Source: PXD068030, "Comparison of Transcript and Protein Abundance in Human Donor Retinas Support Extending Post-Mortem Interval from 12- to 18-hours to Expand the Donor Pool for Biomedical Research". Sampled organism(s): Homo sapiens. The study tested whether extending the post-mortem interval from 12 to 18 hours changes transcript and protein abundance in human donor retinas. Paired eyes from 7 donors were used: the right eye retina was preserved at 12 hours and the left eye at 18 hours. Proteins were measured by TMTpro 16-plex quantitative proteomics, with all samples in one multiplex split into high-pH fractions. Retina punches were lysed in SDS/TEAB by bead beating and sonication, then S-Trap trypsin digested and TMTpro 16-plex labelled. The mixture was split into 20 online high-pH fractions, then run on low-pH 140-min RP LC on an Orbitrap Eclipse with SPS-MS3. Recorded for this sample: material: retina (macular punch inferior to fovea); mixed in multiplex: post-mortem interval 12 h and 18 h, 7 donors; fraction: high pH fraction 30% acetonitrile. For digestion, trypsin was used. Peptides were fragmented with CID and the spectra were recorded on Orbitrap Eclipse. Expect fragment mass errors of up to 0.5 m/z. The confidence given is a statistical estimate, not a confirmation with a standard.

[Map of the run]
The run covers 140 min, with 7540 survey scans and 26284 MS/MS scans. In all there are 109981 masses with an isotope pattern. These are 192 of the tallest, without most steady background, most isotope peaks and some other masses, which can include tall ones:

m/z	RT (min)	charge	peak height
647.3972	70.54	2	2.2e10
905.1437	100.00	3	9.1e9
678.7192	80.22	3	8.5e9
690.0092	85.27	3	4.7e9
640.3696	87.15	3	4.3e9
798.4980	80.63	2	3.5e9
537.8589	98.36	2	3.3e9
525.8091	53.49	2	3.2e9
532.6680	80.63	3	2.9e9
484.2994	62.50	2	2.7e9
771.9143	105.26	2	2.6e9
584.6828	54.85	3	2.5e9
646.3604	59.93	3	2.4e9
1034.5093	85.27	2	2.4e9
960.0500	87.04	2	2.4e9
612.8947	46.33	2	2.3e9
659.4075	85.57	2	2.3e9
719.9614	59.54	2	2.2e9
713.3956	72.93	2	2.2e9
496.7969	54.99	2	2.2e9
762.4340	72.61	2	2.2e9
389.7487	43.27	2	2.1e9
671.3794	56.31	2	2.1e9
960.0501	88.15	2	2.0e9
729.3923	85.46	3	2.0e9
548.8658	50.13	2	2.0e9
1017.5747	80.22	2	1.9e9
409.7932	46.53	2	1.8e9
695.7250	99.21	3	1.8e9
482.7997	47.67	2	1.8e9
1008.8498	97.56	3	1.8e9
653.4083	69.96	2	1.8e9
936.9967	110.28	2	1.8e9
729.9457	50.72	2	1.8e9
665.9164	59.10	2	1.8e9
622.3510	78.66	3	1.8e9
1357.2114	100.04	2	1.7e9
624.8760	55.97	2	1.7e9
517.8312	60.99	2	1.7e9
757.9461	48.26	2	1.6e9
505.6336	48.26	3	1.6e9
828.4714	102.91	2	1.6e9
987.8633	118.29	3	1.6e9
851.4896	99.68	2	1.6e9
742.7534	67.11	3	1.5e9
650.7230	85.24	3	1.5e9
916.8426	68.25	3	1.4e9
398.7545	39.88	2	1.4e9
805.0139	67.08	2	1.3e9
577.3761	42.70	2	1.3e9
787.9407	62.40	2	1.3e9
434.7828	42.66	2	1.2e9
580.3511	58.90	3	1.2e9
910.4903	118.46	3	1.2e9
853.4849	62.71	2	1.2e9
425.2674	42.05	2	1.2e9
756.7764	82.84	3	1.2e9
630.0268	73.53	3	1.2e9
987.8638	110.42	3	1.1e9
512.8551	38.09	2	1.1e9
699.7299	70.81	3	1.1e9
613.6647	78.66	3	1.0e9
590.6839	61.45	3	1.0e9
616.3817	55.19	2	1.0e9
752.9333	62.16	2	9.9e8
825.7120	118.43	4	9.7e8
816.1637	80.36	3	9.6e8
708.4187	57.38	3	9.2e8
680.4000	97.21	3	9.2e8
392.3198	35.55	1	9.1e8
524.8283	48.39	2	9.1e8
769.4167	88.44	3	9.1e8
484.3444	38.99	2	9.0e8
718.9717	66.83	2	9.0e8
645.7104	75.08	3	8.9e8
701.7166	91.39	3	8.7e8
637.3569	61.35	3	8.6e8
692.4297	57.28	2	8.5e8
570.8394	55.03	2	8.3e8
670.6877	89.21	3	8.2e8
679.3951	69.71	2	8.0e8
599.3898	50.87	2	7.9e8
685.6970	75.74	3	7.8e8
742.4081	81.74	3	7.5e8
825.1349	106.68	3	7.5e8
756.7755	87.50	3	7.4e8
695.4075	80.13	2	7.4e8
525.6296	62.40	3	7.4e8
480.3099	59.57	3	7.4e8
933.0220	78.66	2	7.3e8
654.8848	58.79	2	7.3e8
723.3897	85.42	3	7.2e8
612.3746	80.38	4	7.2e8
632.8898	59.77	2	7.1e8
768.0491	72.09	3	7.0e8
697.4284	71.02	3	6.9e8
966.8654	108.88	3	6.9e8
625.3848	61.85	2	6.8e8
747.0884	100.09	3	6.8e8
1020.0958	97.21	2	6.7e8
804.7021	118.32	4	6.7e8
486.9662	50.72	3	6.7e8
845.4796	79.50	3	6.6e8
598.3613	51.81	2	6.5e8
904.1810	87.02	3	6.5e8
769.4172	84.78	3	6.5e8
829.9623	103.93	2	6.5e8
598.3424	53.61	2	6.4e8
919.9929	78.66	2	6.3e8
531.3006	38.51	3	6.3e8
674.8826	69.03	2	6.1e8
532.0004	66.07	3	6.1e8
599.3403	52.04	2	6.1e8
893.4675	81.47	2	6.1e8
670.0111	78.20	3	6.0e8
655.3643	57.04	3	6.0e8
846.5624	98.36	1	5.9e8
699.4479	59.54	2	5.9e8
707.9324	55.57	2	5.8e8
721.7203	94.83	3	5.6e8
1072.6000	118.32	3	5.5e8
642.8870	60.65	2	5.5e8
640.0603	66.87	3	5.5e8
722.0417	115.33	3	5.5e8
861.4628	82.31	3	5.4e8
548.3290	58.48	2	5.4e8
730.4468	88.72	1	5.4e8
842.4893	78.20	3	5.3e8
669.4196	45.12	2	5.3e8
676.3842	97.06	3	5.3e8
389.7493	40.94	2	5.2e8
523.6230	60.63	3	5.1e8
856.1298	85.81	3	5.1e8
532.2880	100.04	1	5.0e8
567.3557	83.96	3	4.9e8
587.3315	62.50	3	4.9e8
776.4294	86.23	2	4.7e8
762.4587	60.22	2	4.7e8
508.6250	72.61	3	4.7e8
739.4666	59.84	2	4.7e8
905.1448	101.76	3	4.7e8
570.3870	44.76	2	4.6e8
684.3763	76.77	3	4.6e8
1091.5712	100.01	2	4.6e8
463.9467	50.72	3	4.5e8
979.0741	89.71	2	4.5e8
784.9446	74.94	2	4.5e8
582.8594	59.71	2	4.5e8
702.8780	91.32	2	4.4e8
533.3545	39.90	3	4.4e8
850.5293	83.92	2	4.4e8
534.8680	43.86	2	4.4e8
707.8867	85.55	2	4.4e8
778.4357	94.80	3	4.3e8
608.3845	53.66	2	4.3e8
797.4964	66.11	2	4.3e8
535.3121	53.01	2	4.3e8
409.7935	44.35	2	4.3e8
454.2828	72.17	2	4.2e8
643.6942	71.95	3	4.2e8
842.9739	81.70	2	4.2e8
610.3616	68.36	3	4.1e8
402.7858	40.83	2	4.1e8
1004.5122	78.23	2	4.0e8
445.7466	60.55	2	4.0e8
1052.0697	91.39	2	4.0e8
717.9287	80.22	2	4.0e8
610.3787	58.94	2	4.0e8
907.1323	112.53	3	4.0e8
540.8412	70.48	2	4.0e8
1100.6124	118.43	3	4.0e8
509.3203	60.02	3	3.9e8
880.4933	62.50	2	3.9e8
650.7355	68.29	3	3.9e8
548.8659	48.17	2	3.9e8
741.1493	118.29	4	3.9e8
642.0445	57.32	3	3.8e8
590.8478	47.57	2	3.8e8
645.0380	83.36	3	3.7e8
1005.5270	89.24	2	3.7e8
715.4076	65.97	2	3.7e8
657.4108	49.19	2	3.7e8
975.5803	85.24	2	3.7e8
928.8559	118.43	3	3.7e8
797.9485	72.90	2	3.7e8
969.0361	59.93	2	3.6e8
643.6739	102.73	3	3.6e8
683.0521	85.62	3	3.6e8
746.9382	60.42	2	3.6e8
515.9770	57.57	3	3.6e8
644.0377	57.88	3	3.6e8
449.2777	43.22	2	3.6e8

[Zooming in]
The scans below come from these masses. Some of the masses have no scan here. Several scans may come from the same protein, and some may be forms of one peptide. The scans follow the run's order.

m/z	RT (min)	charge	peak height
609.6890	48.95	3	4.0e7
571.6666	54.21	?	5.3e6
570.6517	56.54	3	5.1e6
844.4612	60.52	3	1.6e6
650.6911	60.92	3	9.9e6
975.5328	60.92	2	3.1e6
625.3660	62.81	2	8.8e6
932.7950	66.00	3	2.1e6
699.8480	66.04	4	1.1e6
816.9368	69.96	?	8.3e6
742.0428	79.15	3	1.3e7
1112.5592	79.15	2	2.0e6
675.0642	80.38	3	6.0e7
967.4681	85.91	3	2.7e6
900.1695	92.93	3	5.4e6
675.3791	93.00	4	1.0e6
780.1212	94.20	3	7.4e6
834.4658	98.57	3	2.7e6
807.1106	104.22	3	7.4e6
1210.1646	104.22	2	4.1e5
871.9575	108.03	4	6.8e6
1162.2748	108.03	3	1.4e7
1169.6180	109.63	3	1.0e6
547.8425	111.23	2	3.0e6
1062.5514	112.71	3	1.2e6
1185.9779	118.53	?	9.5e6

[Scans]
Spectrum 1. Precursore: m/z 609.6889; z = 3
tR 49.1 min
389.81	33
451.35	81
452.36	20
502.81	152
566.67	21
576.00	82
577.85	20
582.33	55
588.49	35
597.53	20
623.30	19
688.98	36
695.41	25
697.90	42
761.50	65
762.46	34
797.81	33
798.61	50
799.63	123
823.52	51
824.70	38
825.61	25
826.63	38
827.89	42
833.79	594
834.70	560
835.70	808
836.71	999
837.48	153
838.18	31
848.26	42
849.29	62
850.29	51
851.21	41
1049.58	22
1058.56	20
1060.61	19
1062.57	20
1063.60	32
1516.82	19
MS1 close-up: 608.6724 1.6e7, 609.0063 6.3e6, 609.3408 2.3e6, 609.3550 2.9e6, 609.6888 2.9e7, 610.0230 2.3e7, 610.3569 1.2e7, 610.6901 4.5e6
Assigned peaks: [(451.35, "y1 +K(tmtpro)"), (582.33, "y2 +M"), (695.41, "y3 +I"), (823.52, "y4 +Q"), (1049.58, "y6 +PE"), (389.81, "b4^2+"), (502.81, "b6^2+ +PE"), (688.98, "b9^2+ +QIM"), (761.50, "b4-NH3"), (452.36, "y1 13C"), (762.46, "b4-NH3 13C")]
Hits:
1. (tmtpro)-SVMRPEQIMK(tmtpro) [85%]
Protein: V-type proton ATPase 16 kDa proteolipid subunit c (ATP6V0C, P27449)

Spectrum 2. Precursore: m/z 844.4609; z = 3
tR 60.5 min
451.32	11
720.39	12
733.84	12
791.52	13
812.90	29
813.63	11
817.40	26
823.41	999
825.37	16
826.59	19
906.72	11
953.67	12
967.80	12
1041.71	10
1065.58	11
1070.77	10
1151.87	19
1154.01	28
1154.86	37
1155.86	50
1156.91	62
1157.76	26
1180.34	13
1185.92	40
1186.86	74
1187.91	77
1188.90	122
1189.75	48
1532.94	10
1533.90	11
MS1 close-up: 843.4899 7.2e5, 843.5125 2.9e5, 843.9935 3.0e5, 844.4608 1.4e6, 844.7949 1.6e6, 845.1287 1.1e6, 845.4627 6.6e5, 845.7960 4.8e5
Assigned peaks: no ion series assigned
Hits:
1. (tmtpro)-SGTGIAAMSVMRPEQIM(ox)K(tmtpro) [90%]
Protein: V-type proton ATPase 16 kDa proteolipid subunit c (ATP6V0C, P27449)

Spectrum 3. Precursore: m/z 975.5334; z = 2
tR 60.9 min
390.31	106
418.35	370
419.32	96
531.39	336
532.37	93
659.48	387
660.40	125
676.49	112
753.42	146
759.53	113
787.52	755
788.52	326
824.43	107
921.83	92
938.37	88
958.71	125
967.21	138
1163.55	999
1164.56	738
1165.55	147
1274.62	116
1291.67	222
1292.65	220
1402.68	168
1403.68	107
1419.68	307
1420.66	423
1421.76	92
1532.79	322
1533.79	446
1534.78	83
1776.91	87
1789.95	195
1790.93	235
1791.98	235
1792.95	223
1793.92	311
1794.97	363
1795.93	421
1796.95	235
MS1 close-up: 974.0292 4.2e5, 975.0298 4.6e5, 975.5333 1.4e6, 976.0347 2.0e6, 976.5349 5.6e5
Assigned peaks: [(753.42, "y6"), (824.43, "y7 +A"), (938.37, "y8 +N"), (1163.55, "y10 +PQ"), (1291.67, "y11 +Q"), (1419.68, "y12 +Q"), (1532.79, "y13 +I"), (418.35, "b1 +(tmtpro)-L"), (531.39, "b2 +I"), (659.48, "b3 +Q"), (787.52, "b4 +Q"), (1274.62, "y11-NH3"), (1402.68, "y12-NH3"), (390.31, "a1"), (759.53, "a4"), (419.32, "b1 13C"), (532.37, "b2 13C"), (660.40, "b3 13C"), (788.52, "b4 13C"), (1164.56, "y10 13C"), (1292.65, "y11 13C"), (1403.68, "y12-NH3 13C")]
Hits:
1. (tmtpro)-LIQQPQNASMFVNR [99%]
Protein: 4-aminobutyrate aminotransferase, mitochondrial (ABAT, P80404)

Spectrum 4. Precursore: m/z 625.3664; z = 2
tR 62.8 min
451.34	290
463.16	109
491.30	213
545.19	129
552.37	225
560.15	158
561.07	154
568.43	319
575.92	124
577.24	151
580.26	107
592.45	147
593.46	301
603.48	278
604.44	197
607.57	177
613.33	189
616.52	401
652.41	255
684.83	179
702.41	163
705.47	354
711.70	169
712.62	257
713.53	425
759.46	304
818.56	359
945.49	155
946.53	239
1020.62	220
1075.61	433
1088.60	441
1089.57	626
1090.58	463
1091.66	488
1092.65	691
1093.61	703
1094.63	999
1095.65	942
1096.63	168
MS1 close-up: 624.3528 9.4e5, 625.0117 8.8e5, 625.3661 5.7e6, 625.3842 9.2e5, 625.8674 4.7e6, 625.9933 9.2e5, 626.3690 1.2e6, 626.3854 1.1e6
Assigned peaks: [(545.19, "y4"), (759.46, "y6 +TL"), (491.30, "b1 +(tmtpro)-W"), (592.45, "b2 +T"), (705.47, "b3 +L"), (818.56, "b4 +L"), (946.53, "b5 +Q"), (1075.61, "b6 +E"), (616.52, "prec-H2O^2+")]
Hits:
1. (tmtpro)-WTLLQER [98%]
Protein: VPS10 domain-containing receptor SorCS2 (SORCS2, Q96PQ0)

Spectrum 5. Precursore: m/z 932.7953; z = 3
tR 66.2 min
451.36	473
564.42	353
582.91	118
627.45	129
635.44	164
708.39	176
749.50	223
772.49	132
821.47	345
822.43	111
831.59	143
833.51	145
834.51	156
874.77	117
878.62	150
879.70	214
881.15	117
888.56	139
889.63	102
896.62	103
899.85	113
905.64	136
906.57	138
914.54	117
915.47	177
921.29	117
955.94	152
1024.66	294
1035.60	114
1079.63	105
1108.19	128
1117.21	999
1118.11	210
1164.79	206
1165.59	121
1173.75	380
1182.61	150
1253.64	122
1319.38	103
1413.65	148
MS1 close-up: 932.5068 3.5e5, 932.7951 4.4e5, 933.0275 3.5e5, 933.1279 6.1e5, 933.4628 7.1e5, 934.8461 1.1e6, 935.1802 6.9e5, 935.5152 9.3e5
Assigned peaks: [(451.36, "y1 +K(tmtpro)"), (564.42, "y2 +L"), (635.44, "y3 +A"), (749.50, "y4 +N"), (878.62, "y5 +E"), (1079.63, "y7 +SN"), (772.49, "y11^2+"), (708.39, "b4"), (821.47, "b5 +L"), (1035.60, "b7 +IT"), (1182.61, "b8 +M(ox)"), (1253.64, "b9 +A"), (627.45, "b9^2+"), (1413.65, "b10 +C(cam)"), (1024.66, "b16^2+"), (1117.21, "b18^2+ +NA"), (1173.75, "b19^2+ +L"), (1108.19, "b18-H2O^2+"), (1164.79, "b19-H2O^2+"), (906.57, "a6"), (822.43, "b5 13C")]
Hits:
1. (tmtpro)-GMSQLITM(ox)AC(cam)GSC(cam)SNENALK(tmtpro) [98%]
Protein: 4-aminobutyrate aminotransferase, mitochondrial (ABAT, P80404)

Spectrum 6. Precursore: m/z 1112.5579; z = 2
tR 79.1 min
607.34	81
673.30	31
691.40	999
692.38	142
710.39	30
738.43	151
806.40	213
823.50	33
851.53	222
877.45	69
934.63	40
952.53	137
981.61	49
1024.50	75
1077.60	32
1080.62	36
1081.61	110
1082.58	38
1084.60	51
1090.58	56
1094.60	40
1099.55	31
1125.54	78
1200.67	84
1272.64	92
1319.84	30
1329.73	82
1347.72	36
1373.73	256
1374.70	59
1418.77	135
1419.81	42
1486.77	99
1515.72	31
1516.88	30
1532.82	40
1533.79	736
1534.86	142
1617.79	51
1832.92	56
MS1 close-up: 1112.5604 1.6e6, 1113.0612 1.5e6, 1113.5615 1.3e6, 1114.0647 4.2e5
Assigned peaks: [(691.40, "y7"), (806.40, "y8 +N(deam)"), (877.45, "y9 +A"), (1024.50, "y10 +F"), (1125.54, "y11 +T"), (1272.64, "y12 +F"), (1373.73, "y13 +T"), (1486.77, "y14 +I"), (1617.79, "y15 +M"), (1832.92, "y17 +SQ"), (607.34, "b3 +(tmtpro)-SSQ"), (738.43, "b4 +M"), (851.53, "b5 +I"), (952.53, "b6 +T"), (1099.55, "b7 +F"), (1200.67, "b8 +T"), (1347.72, "b9 +F"), (1418.77, "b10 +A"), (1533.79, "b11 +N(deam)"), (673.30, "y7-H2O"), (934.63, "b6-H2O"), (1081.61, "b7-H2O"), (1329.73, "b9-H2O"), (1515.72, "b11-H2O"), (710.39, "a4"), (823.50, "a5"), (692.38, "y7 13C"), (1374.70, "y13 13C"), (1419.81, "b10 13C"), (1534.86, "b11 13C")]
Hits:
1. (tmtpro)-SSQMITFTFAN(deam)GGVATMR [98%]
Protein: Phosphopentomutase (PGM2, Q96G03)

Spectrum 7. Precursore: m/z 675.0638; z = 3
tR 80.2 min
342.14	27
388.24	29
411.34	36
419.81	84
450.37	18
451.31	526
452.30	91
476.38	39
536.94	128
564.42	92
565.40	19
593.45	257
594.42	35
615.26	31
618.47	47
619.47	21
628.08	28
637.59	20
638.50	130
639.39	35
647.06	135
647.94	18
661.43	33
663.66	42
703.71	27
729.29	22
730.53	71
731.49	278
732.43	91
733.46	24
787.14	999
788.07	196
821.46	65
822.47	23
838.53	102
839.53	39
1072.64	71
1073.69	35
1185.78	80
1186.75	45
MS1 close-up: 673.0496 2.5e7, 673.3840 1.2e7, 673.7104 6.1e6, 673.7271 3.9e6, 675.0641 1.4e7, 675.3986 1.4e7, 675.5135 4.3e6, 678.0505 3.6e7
Assigned peaks: [(451.31, "y1 +K(tmtpro)"), (564.42, "y2 +L"), (838.53, "y4 +C(cam)N"), (419.81, "y4^2+"), (476.38, "y5^2+ +I"), (647.06, "y8^2+ +PDE"), (618.47, "b3 +(tmtpro)-LTV"), (731.49, "b4 +L"), (1072.64, "b7 +PDE"), (536.94, "b7^2+"), (1185.78, "b8 +I"), (593.45, "b8^2+"), (730.53, "b10^2+ +C(cam)N"), (787.14, "b11^2+ +L"), (661.43, "y3-NH3"), (821.46, "y4-NH3"), (452.30, "y1 13C"), (565.40, "y2 13C"), (619.47, "b3 13C"), (732.43, "b4 13C"), (822.47, "y4-NH3 13C"), (839.53, "y4 13C"), (1073.69, "b7 13C"), (1186.75, "b8 13C")]
Hits:
1. (tmtpro)-LTVLPDEIC(cam)NLK(tmtpro) [99%]
Protein: Leucine-rich repeat-containing protein 57 (LRRC57, Q8N9N7)

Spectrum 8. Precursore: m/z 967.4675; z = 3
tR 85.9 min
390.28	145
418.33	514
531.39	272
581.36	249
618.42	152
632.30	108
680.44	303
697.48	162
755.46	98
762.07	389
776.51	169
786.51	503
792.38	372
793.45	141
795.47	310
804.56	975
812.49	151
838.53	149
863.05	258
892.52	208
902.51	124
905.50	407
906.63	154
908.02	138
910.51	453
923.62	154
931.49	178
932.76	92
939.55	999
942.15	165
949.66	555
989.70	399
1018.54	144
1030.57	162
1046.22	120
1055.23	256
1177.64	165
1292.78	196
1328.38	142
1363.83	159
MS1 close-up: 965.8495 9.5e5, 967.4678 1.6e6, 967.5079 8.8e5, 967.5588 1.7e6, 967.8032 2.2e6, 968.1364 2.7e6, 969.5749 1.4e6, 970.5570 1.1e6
Assigned peaks: [(531.39, "y5"), (792.38, "y7 +C(cam)T"), (905.50, "y8 +L"), (1018.54, "y9 +L"), (755.46, "b4"), (902.51, "b5 +F"), (1030.57, "b6 +Q"), (1177.64, "b7 +F"), (762.07, "b10^2+ +C(cam)NA"), (863.05, "b12^2+ +DS"), (942.15, "b14^2+ +GT"), (1055.23, "b16^2+ +LL"), (1292.78, "b20^2+"), (1328.38, "b21^2+ +A"), (1363.83, "b22^2+ +A"), (989.70, "b15-H2O^2+"), (1046.22, "b16-H2O^2+"), (632.30, "y6 or y12^2+"), (793.45, "y7 13C"), (906.63, "y8 13C")]
Hits:
1. (tmtpro)-TTTFFQFC(cam)NADSGTLLC(cam)TDVAAR [90%]
Protein: ATP-dependent RNA helicase DDX18 (DDX18, Q9NVP1)

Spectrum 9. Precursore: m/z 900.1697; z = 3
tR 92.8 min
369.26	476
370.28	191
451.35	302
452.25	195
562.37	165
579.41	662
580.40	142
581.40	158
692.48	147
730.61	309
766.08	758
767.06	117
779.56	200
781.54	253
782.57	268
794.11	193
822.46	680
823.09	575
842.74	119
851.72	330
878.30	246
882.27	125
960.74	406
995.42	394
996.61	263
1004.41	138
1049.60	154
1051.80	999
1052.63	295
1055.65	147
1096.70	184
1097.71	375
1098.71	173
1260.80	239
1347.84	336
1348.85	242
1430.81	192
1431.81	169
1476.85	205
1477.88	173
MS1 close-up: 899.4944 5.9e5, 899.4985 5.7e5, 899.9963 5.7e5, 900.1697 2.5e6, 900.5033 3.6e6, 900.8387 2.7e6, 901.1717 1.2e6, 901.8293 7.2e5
Assigned peaks: [(451.35, "y1 +K(tmtpro)"), (579.41, "y2 +Q"), (692.48, "y3 +I"), (779.56, "y4 +S"), (1055.65, "y6 +FE"), (1049.60, "b7"), (730.61, "b11^2+"), (766.08, "b12^2+ +A"), (822.46, "b13^2+ +I"), (960.74, "b15^2+ +FE"), (1004.41, "b16^2+ +S"), (562.37, "y2-NH3"), (995.42, "b16-H2O^2+"), (1051.80, "b17-H2O^2+"), (580.40, "y2 13C")]
Hits:
1. (tmtpro)-QSQISSNPELAAIFESIQK(tmtpro) [90%]
Protein: Cullin-associated NEDD8-dissociated protein 1 (CAND1, Q86VP6)

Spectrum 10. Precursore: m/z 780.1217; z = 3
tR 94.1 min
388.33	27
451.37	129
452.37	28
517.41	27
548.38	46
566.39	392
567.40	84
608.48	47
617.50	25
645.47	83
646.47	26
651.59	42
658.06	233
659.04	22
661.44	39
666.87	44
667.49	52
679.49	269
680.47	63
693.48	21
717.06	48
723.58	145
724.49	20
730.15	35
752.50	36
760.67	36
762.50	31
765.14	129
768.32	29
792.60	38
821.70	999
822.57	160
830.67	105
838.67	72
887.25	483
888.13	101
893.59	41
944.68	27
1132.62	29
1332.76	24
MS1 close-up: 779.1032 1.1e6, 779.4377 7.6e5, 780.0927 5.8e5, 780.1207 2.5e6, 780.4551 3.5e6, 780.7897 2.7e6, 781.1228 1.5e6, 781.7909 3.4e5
Assigned peaks: [(451.37, "y1 +K(tmtpro)"), (566.39, "y2 +D"), (679.49, "y3 +L"), (792.60, "y4 +L"), (893.59, "y5 +T"), (1132.62, "b8"), (617.50, "b9^2+ +T"), (1332.76, "b10 +V"), (666.87, "b10^2+"), (723.58, "b11^2+ +L"), (830.67, "b13^2+ +TL"), (887.25, "b14^2+ +L"), (548.38, "y2-H2O"), (661.44, "y3-H2O"), (608.48, "b9-H2O^2+"), (658.06, "b10-H2O^2+"), (765.14, "b12-H2O^2+"), (821.70, "b13-H2O^2+"), (452.37, "y1 13C"), (567.40, "y2 13C"), (680.47, "y3 13C")]
Hits:
1. (tmtpro)-DNSQVNAVTVLTLLDK(tmtpro) [90%]
Protein: Caveolae-associated protein 2 (CAVIN2, O95810)

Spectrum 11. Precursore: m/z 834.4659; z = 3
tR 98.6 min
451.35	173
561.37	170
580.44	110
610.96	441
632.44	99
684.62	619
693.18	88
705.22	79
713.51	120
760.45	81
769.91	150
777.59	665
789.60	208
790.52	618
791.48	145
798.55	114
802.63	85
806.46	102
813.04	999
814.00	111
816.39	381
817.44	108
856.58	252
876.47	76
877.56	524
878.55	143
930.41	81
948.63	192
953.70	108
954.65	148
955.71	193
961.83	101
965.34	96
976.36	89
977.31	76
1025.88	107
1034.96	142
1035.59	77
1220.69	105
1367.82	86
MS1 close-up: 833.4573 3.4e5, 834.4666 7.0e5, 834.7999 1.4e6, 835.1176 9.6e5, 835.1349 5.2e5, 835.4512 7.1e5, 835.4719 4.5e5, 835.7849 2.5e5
Assigned peaks: [(451.35, "y1 +K(tmtpro)"), (580.44, "y2 +E"), (790.52, "y4 +PL"), (877.56, "y5 +S"), (948.63, "y6 +A"), (955.71, "y14^2+"), (561.37, "b8^2+"), (1220.69, "b9 +V"), (610.96, "b9^2+"), (1367.82, "b10 +F"), (684.62, "b10^2+"), (777.59, "b11^2+ +W"), (813.04, "b12^2+ +A"), (856.58, "b13^2+ +S"), (961.83, "b15^2+ +PL"), (632.44, "y8-H2O^2+"), (791.48, "y4 13C"), (878.55, "y5 13C")]
Hits:
1. (tmtpro)-SLSATDIEVFWASPLEK(tmtpro) [99%]
Protein: Contactin-4 (CNTN4, Q8IWV2)

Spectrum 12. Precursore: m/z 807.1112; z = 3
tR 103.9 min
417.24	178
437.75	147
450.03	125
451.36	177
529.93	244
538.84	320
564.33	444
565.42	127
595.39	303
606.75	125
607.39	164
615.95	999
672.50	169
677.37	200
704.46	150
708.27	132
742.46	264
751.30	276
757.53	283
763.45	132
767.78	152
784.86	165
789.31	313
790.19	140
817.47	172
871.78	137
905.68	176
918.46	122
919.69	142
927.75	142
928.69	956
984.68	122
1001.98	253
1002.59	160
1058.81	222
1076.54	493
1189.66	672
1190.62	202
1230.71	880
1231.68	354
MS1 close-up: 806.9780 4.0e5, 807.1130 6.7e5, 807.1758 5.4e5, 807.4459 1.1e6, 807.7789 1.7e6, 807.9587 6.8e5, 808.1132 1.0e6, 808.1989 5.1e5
Assigned peaks: [(417.24, "y3 +LER"), (564.33, "y4 +F"), (677.37, "y5 +I"), (918.46, "y7 +LQ"), (1230.71, "y10 +PNT"), (615.95, "y10^2+"), (672.50, "y11^2+ +L"), (704.46, "b4"), (817.47, "b5 +L"), (437.75, "b6^2+ +G"), (1076.54, "b8 +SD"), (538.84, "b8^2+"), (1189.66, "b9 +L"), (595.39, "b9^2+"), (751.30, "b12^2+ +PNT"), (928.69, "b15^2+ +LQI"), (1058.81, "b17^2+ +FL"), (742.46, "b12-H2O^2+"), (919.69, "b15-H2O^2+"), (1001.98, "b16^2+ or y18^2+"), (565.42, "y4 13C"), (1190.62, "b9 13C"), (1231.68, "y10 13C")]
Hits:
1. (tmtpro)-LGDNLGSDLPNTLQIFLER [99%]
Protein: Cullin-associated NEDD8-dissociated protein 1 (CAND1, Q86VP6)

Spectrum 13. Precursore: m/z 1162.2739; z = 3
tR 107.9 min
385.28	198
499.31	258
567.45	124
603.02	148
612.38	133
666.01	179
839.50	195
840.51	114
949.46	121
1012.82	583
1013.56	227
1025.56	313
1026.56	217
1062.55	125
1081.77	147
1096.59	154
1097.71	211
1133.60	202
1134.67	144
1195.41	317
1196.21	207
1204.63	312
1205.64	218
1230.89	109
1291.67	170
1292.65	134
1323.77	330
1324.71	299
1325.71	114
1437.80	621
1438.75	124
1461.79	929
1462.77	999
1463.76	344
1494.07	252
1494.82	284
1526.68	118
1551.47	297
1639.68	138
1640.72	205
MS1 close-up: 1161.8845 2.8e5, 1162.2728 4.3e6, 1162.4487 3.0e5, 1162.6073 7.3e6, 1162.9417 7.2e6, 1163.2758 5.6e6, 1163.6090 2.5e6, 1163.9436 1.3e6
Assigned peaks: [(385.28, "y3 +PLR"), (499.31, "y4 +N"), (612.38, "y5 +L"), (839.50, "y7 +NI"), (1025.56, "y9 +GE"), (1096.59, "y10 +A"), (1323.77, "y12 +NL"), (1012.82, "y19^2+"), (1097.71, "y21^2+ +GL"), (949.46, "b5"), (1062.55, "b6 +L"), (1133.60, "b7 +A"), (567.45, "b7^2+"), (1204.63, "b8 +A"), (603.02, "b8^2+"), (1291.67, "b9 +S"), (1461.79, "b11 +GL"), (1081.77, "b18^2+"), (1195.41, "b20^2+ +NL"), (1230.89, "b21^2+ +A"), (1494.07, "b26^2+"), (1026.56, "y9 13C"), (1134.67, "b7 13C"), (1205.64, "b8 13C"), (1292.65, "b9 13C"), (1324.71, "y12 13C"), (1462.77, "b11 13C")]
Hits:
1. (tmtpro)-ITWDELAASGLPSC(cam)DAAVNLAGENILNPLR [99%]
Protein: Epimerase family protein SDR39U1 (SDR39U1, Q9NRG7)

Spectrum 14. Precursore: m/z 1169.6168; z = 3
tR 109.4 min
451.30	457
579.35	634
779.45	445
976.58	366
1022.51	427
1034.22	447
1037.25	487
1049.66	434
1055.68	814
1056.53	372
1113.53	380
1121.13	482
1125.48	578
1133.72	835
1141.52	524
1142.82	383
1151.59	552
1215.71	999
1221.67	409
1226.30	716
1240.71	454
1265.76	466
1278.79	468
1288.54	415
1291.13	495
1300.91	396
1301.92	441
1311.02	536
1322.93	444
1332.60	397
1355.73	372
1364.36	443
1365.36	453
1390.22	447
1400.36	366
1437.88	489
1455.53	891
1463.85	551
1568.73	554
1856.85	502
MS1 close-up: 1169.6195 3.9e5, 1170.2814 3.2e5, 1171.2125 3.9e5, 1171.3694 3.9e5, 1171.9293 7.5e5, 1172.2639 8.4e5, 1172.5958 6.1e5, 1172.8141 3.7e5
Assigned peaks: [(451.30, "y1 +K(tmtpro)"), (579.35, "y2 +Q"), (779.45, "y4 +SI"), (1055.68, "y6 +FE"), (1133.72, "y18^2+"), (1240.71, "b8"), (1568.73, "b11 +SQI"), (1856.85, "b14 +SSN"), (1226.30, "b20^2+"), (1364.36, "b22^2+ +FE"), (1056.53, "y6 13C")]
Hits:
1. (tmtpro)-SPLM(ox)SEFQSQISSNPELAAIFESIQK(tmtpro) via the M+1 peak [50%]
Protein: Cullin-associated NEDD8-dissociated protein 1 (CAND1, Q86VP6), if the peptide is right

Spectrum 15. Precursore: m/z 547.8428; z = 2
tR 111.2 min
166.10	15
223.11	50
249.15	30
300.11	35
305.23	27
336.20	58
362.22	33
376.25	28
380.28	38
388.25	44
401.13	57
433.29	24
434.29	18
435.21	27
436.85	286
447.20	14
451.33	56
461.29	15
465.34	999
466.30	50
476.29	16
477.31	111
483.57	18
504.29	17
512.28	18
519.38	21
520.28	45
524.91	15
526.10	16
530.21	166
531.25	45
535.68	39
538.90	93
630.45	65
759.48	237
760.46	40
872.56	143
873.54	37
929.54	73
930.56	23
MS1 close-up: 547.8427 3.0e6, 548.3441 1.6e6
Assigned peaks: [(166.10, "y1 +F"), (223.11, "y2 +G"), (336.20, "y3 +L"), (465.34, "y4 +E"), (630.45, "b3 +(tmtpro)-LLV"), (759.48, "b4 +E"), (872.56, "b5 +L"), (929.54, "b6 +G"), (447.20, "y4-H2O"), (538.90, "prec-H2O^2+"), (466.30, "y4 13C"), (760.46, "b4 13C"), (873.54, "b5 13C"), (930.56, "b6 13C")]
Hits:
1. (tmtpro)-LLVELGF [99%]
Protein: Ribonucleoside-diphosphate reductase subunit M2 B (RRM2B, Q7LG56)

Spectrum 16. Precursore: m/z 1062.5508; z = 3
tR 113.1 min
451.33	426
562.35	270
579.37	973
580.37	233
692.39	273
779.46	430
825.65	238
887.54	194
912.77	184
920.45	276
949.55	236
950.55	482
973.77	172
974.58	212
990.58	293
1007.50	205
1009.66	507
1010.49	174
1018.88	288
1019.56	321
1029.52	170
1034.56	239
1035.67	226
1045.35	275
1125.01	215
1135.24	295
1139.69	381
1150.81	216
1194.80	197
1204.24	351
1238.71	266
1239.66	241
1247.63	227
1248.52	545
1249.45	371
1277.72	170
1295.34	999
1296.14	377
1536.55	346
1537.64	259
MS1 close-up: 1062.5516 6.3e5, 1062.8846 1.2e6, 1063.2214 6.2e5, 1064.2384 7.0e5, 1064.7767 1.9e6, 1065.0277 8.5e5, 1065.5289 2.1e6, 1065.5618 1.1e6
Against scan 9, the neutral mass is about 487.14 Da heavier. Recurring here: scan 9's y1, y2, y3 and y4. Shifted by that mass, divided by the ion's charge: that scan's b7 to 1536.55 (b14 here), b11^2+ to 973.77 (b18^2+ here), b12^2+ to 1009.66 (b19^2+ here), b15^2+ to 1204.24 (b22^2+ here), b16^2+ to 1247.63 (b23^2+ here).
Assigned peaks: [(451.33, "y1 +K(tmtpro)"), (579.37, "y2 +Q"), (692.39, "y3 +I"), (779.46, "y4 +S"), (825.65, "y12^2+"), (920.45, "b8"), (1007.50, "b9 +S"), (1135.24, "b10 +Q"), (1248.52, "b11 +I"), (1536.55, "b14 +SSN"), (973.77, "b18^2+"), (1009.66, "b19^2+ +A"), (1139.69, "b21^2+ +IF"), (1204.24, "b22^2+ +E"), (1247.63, "b23^2+ +S"), (562.35, "y2-NH3"), (1238.71, "b23-H2O^2+"), (1295.34, "b24-H2O^2+"), (1125.01, "y18-NH3^2+ or y18-H2O^2+"), (580.37, "y2 13C"), (1249.45, "b11 13C"), (1537.64, "b14 13C")]
Hits:
1. SPLMSEFQSQISSNPELAAIFESIQK(tmtpro) [90%]
Protein: Cullin-associated NEDD8-dissociated protein 1 (CAND1, Q86VP6)

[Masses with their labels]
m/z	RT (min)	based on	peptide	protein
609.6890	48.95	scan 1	(tmtpro)-SVMRPEQIMK(tmtpro)	ATP6V0C
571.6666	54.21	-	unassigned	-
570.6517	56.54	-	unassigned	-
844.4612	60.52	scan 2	(tmtpro)-SGTGIAAMSVMRPEQIM(ox)K(tmtpro)	ATP6V0C
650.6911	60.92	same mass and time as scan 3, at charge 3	(tmtpro)-LIQQPQNASMFVNR	ABAT
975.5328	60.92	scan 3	(tmtpro)-LIQQPQNASMFVNR	ABAT
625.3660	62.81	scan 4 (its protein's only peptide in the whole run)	(tmtpro)-WTLLQER	SORCS2 (rests on one peptide)
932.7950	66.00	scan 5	(tmtpro)-GMSQLITM(ox)AC(cam)GSC(cam)SNENALK(tmtpro)	ABAT
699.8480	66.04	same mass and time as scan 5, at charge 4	(tmtpro)-GMSQLITM(ox)AC(cam)GSC(cam)SNENALK(tmtpro)	ABAT
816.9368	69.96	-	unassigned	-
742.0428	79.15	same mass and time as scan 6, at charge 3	(tmtpro)-SSQMITFTFAN(deam)GGVATMR	PGM2
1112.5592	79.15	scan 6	(tmtpro)-SSQMITFTFAN(deam)GGVATMR	PGM2
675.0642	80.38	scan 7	(tmtpro)-LTVLPDEIC(cam)NLK(tmtpro)	LRRC57
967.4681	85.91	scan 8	(tmtpro)-TTTFFQFC(cam)NADSGTLLC(cam)TDVAAR	DDX18
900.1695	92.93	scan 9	(tmtpro)-QSQISSNPELAAIFESIQK(tmtpro)	CAND1
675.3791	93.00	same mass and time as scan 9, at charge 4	(tmtpro)-QSQISSNPELAAIFESIQK(tmtpro)	CAND1
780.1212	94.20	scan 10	(tmtpro)-DNSQVNAVTVLTLLDK(tmtpro)	CAVIN2
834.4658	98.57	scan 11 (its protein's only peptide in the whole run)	(tmtpro)-SLSATDIEVFWASPLEK(tmtpro)	CNTN4 (rests on one peptide)
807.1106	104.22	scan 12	(tmtpro)-LGDNLGSDLPNTLQIFLER	CAND1
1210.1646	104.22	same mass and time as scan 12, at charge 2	(tmtpro)-LGDNLGSDLPNTLQIFLER	CAND1
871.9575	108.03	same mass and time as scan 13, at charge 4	(tmtpro)-ITWDELAASGLPSC(cam)DAAVNLAGENILNPLR	SDR39U1
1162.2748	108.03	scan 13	(tmtpro)-ITWDELAASGLPSC(cam)DAAVNLAGENILNPLR	SDR39U1
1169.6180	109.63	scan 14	(tmtpro)-SPLM(ox)SEFQSQISSNPELAAIFESIQK(tmtpro) via the M+1 peak (uncertain)	CAND1, if the peptide is right
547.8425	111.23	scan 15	(tmtpro)-LLVELGF	RRM2B
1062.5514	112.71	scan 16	SPLMSEFQSQISSNPELAAIFESIQK(tmtpro)	CAND1
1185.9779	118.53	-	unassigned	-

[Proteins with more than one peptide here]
- Scans 1 and 2: 2 peptides of V-type proton ATPase 16 kDa proteolipid subunit c (ATP6V0C, P27449). These scans cover residues 37-54 of its 155 residues.
- Scans 3 and 5: 2 peptides of 4-aminobutyrate aminotransferase, mitochondrial (ABAT, P80404). These scans cover residues 115-128 and 154-173 of its 500 residues.
- Scans 9, 12 and 16: 3 peptides of Cullin-associated NEDD8-dissociated protein 1 (CAND1, Q86VP6). These scans cover residues 600-618 and 1192-1217 of its 1230 residues. Scan 14 may belong here too.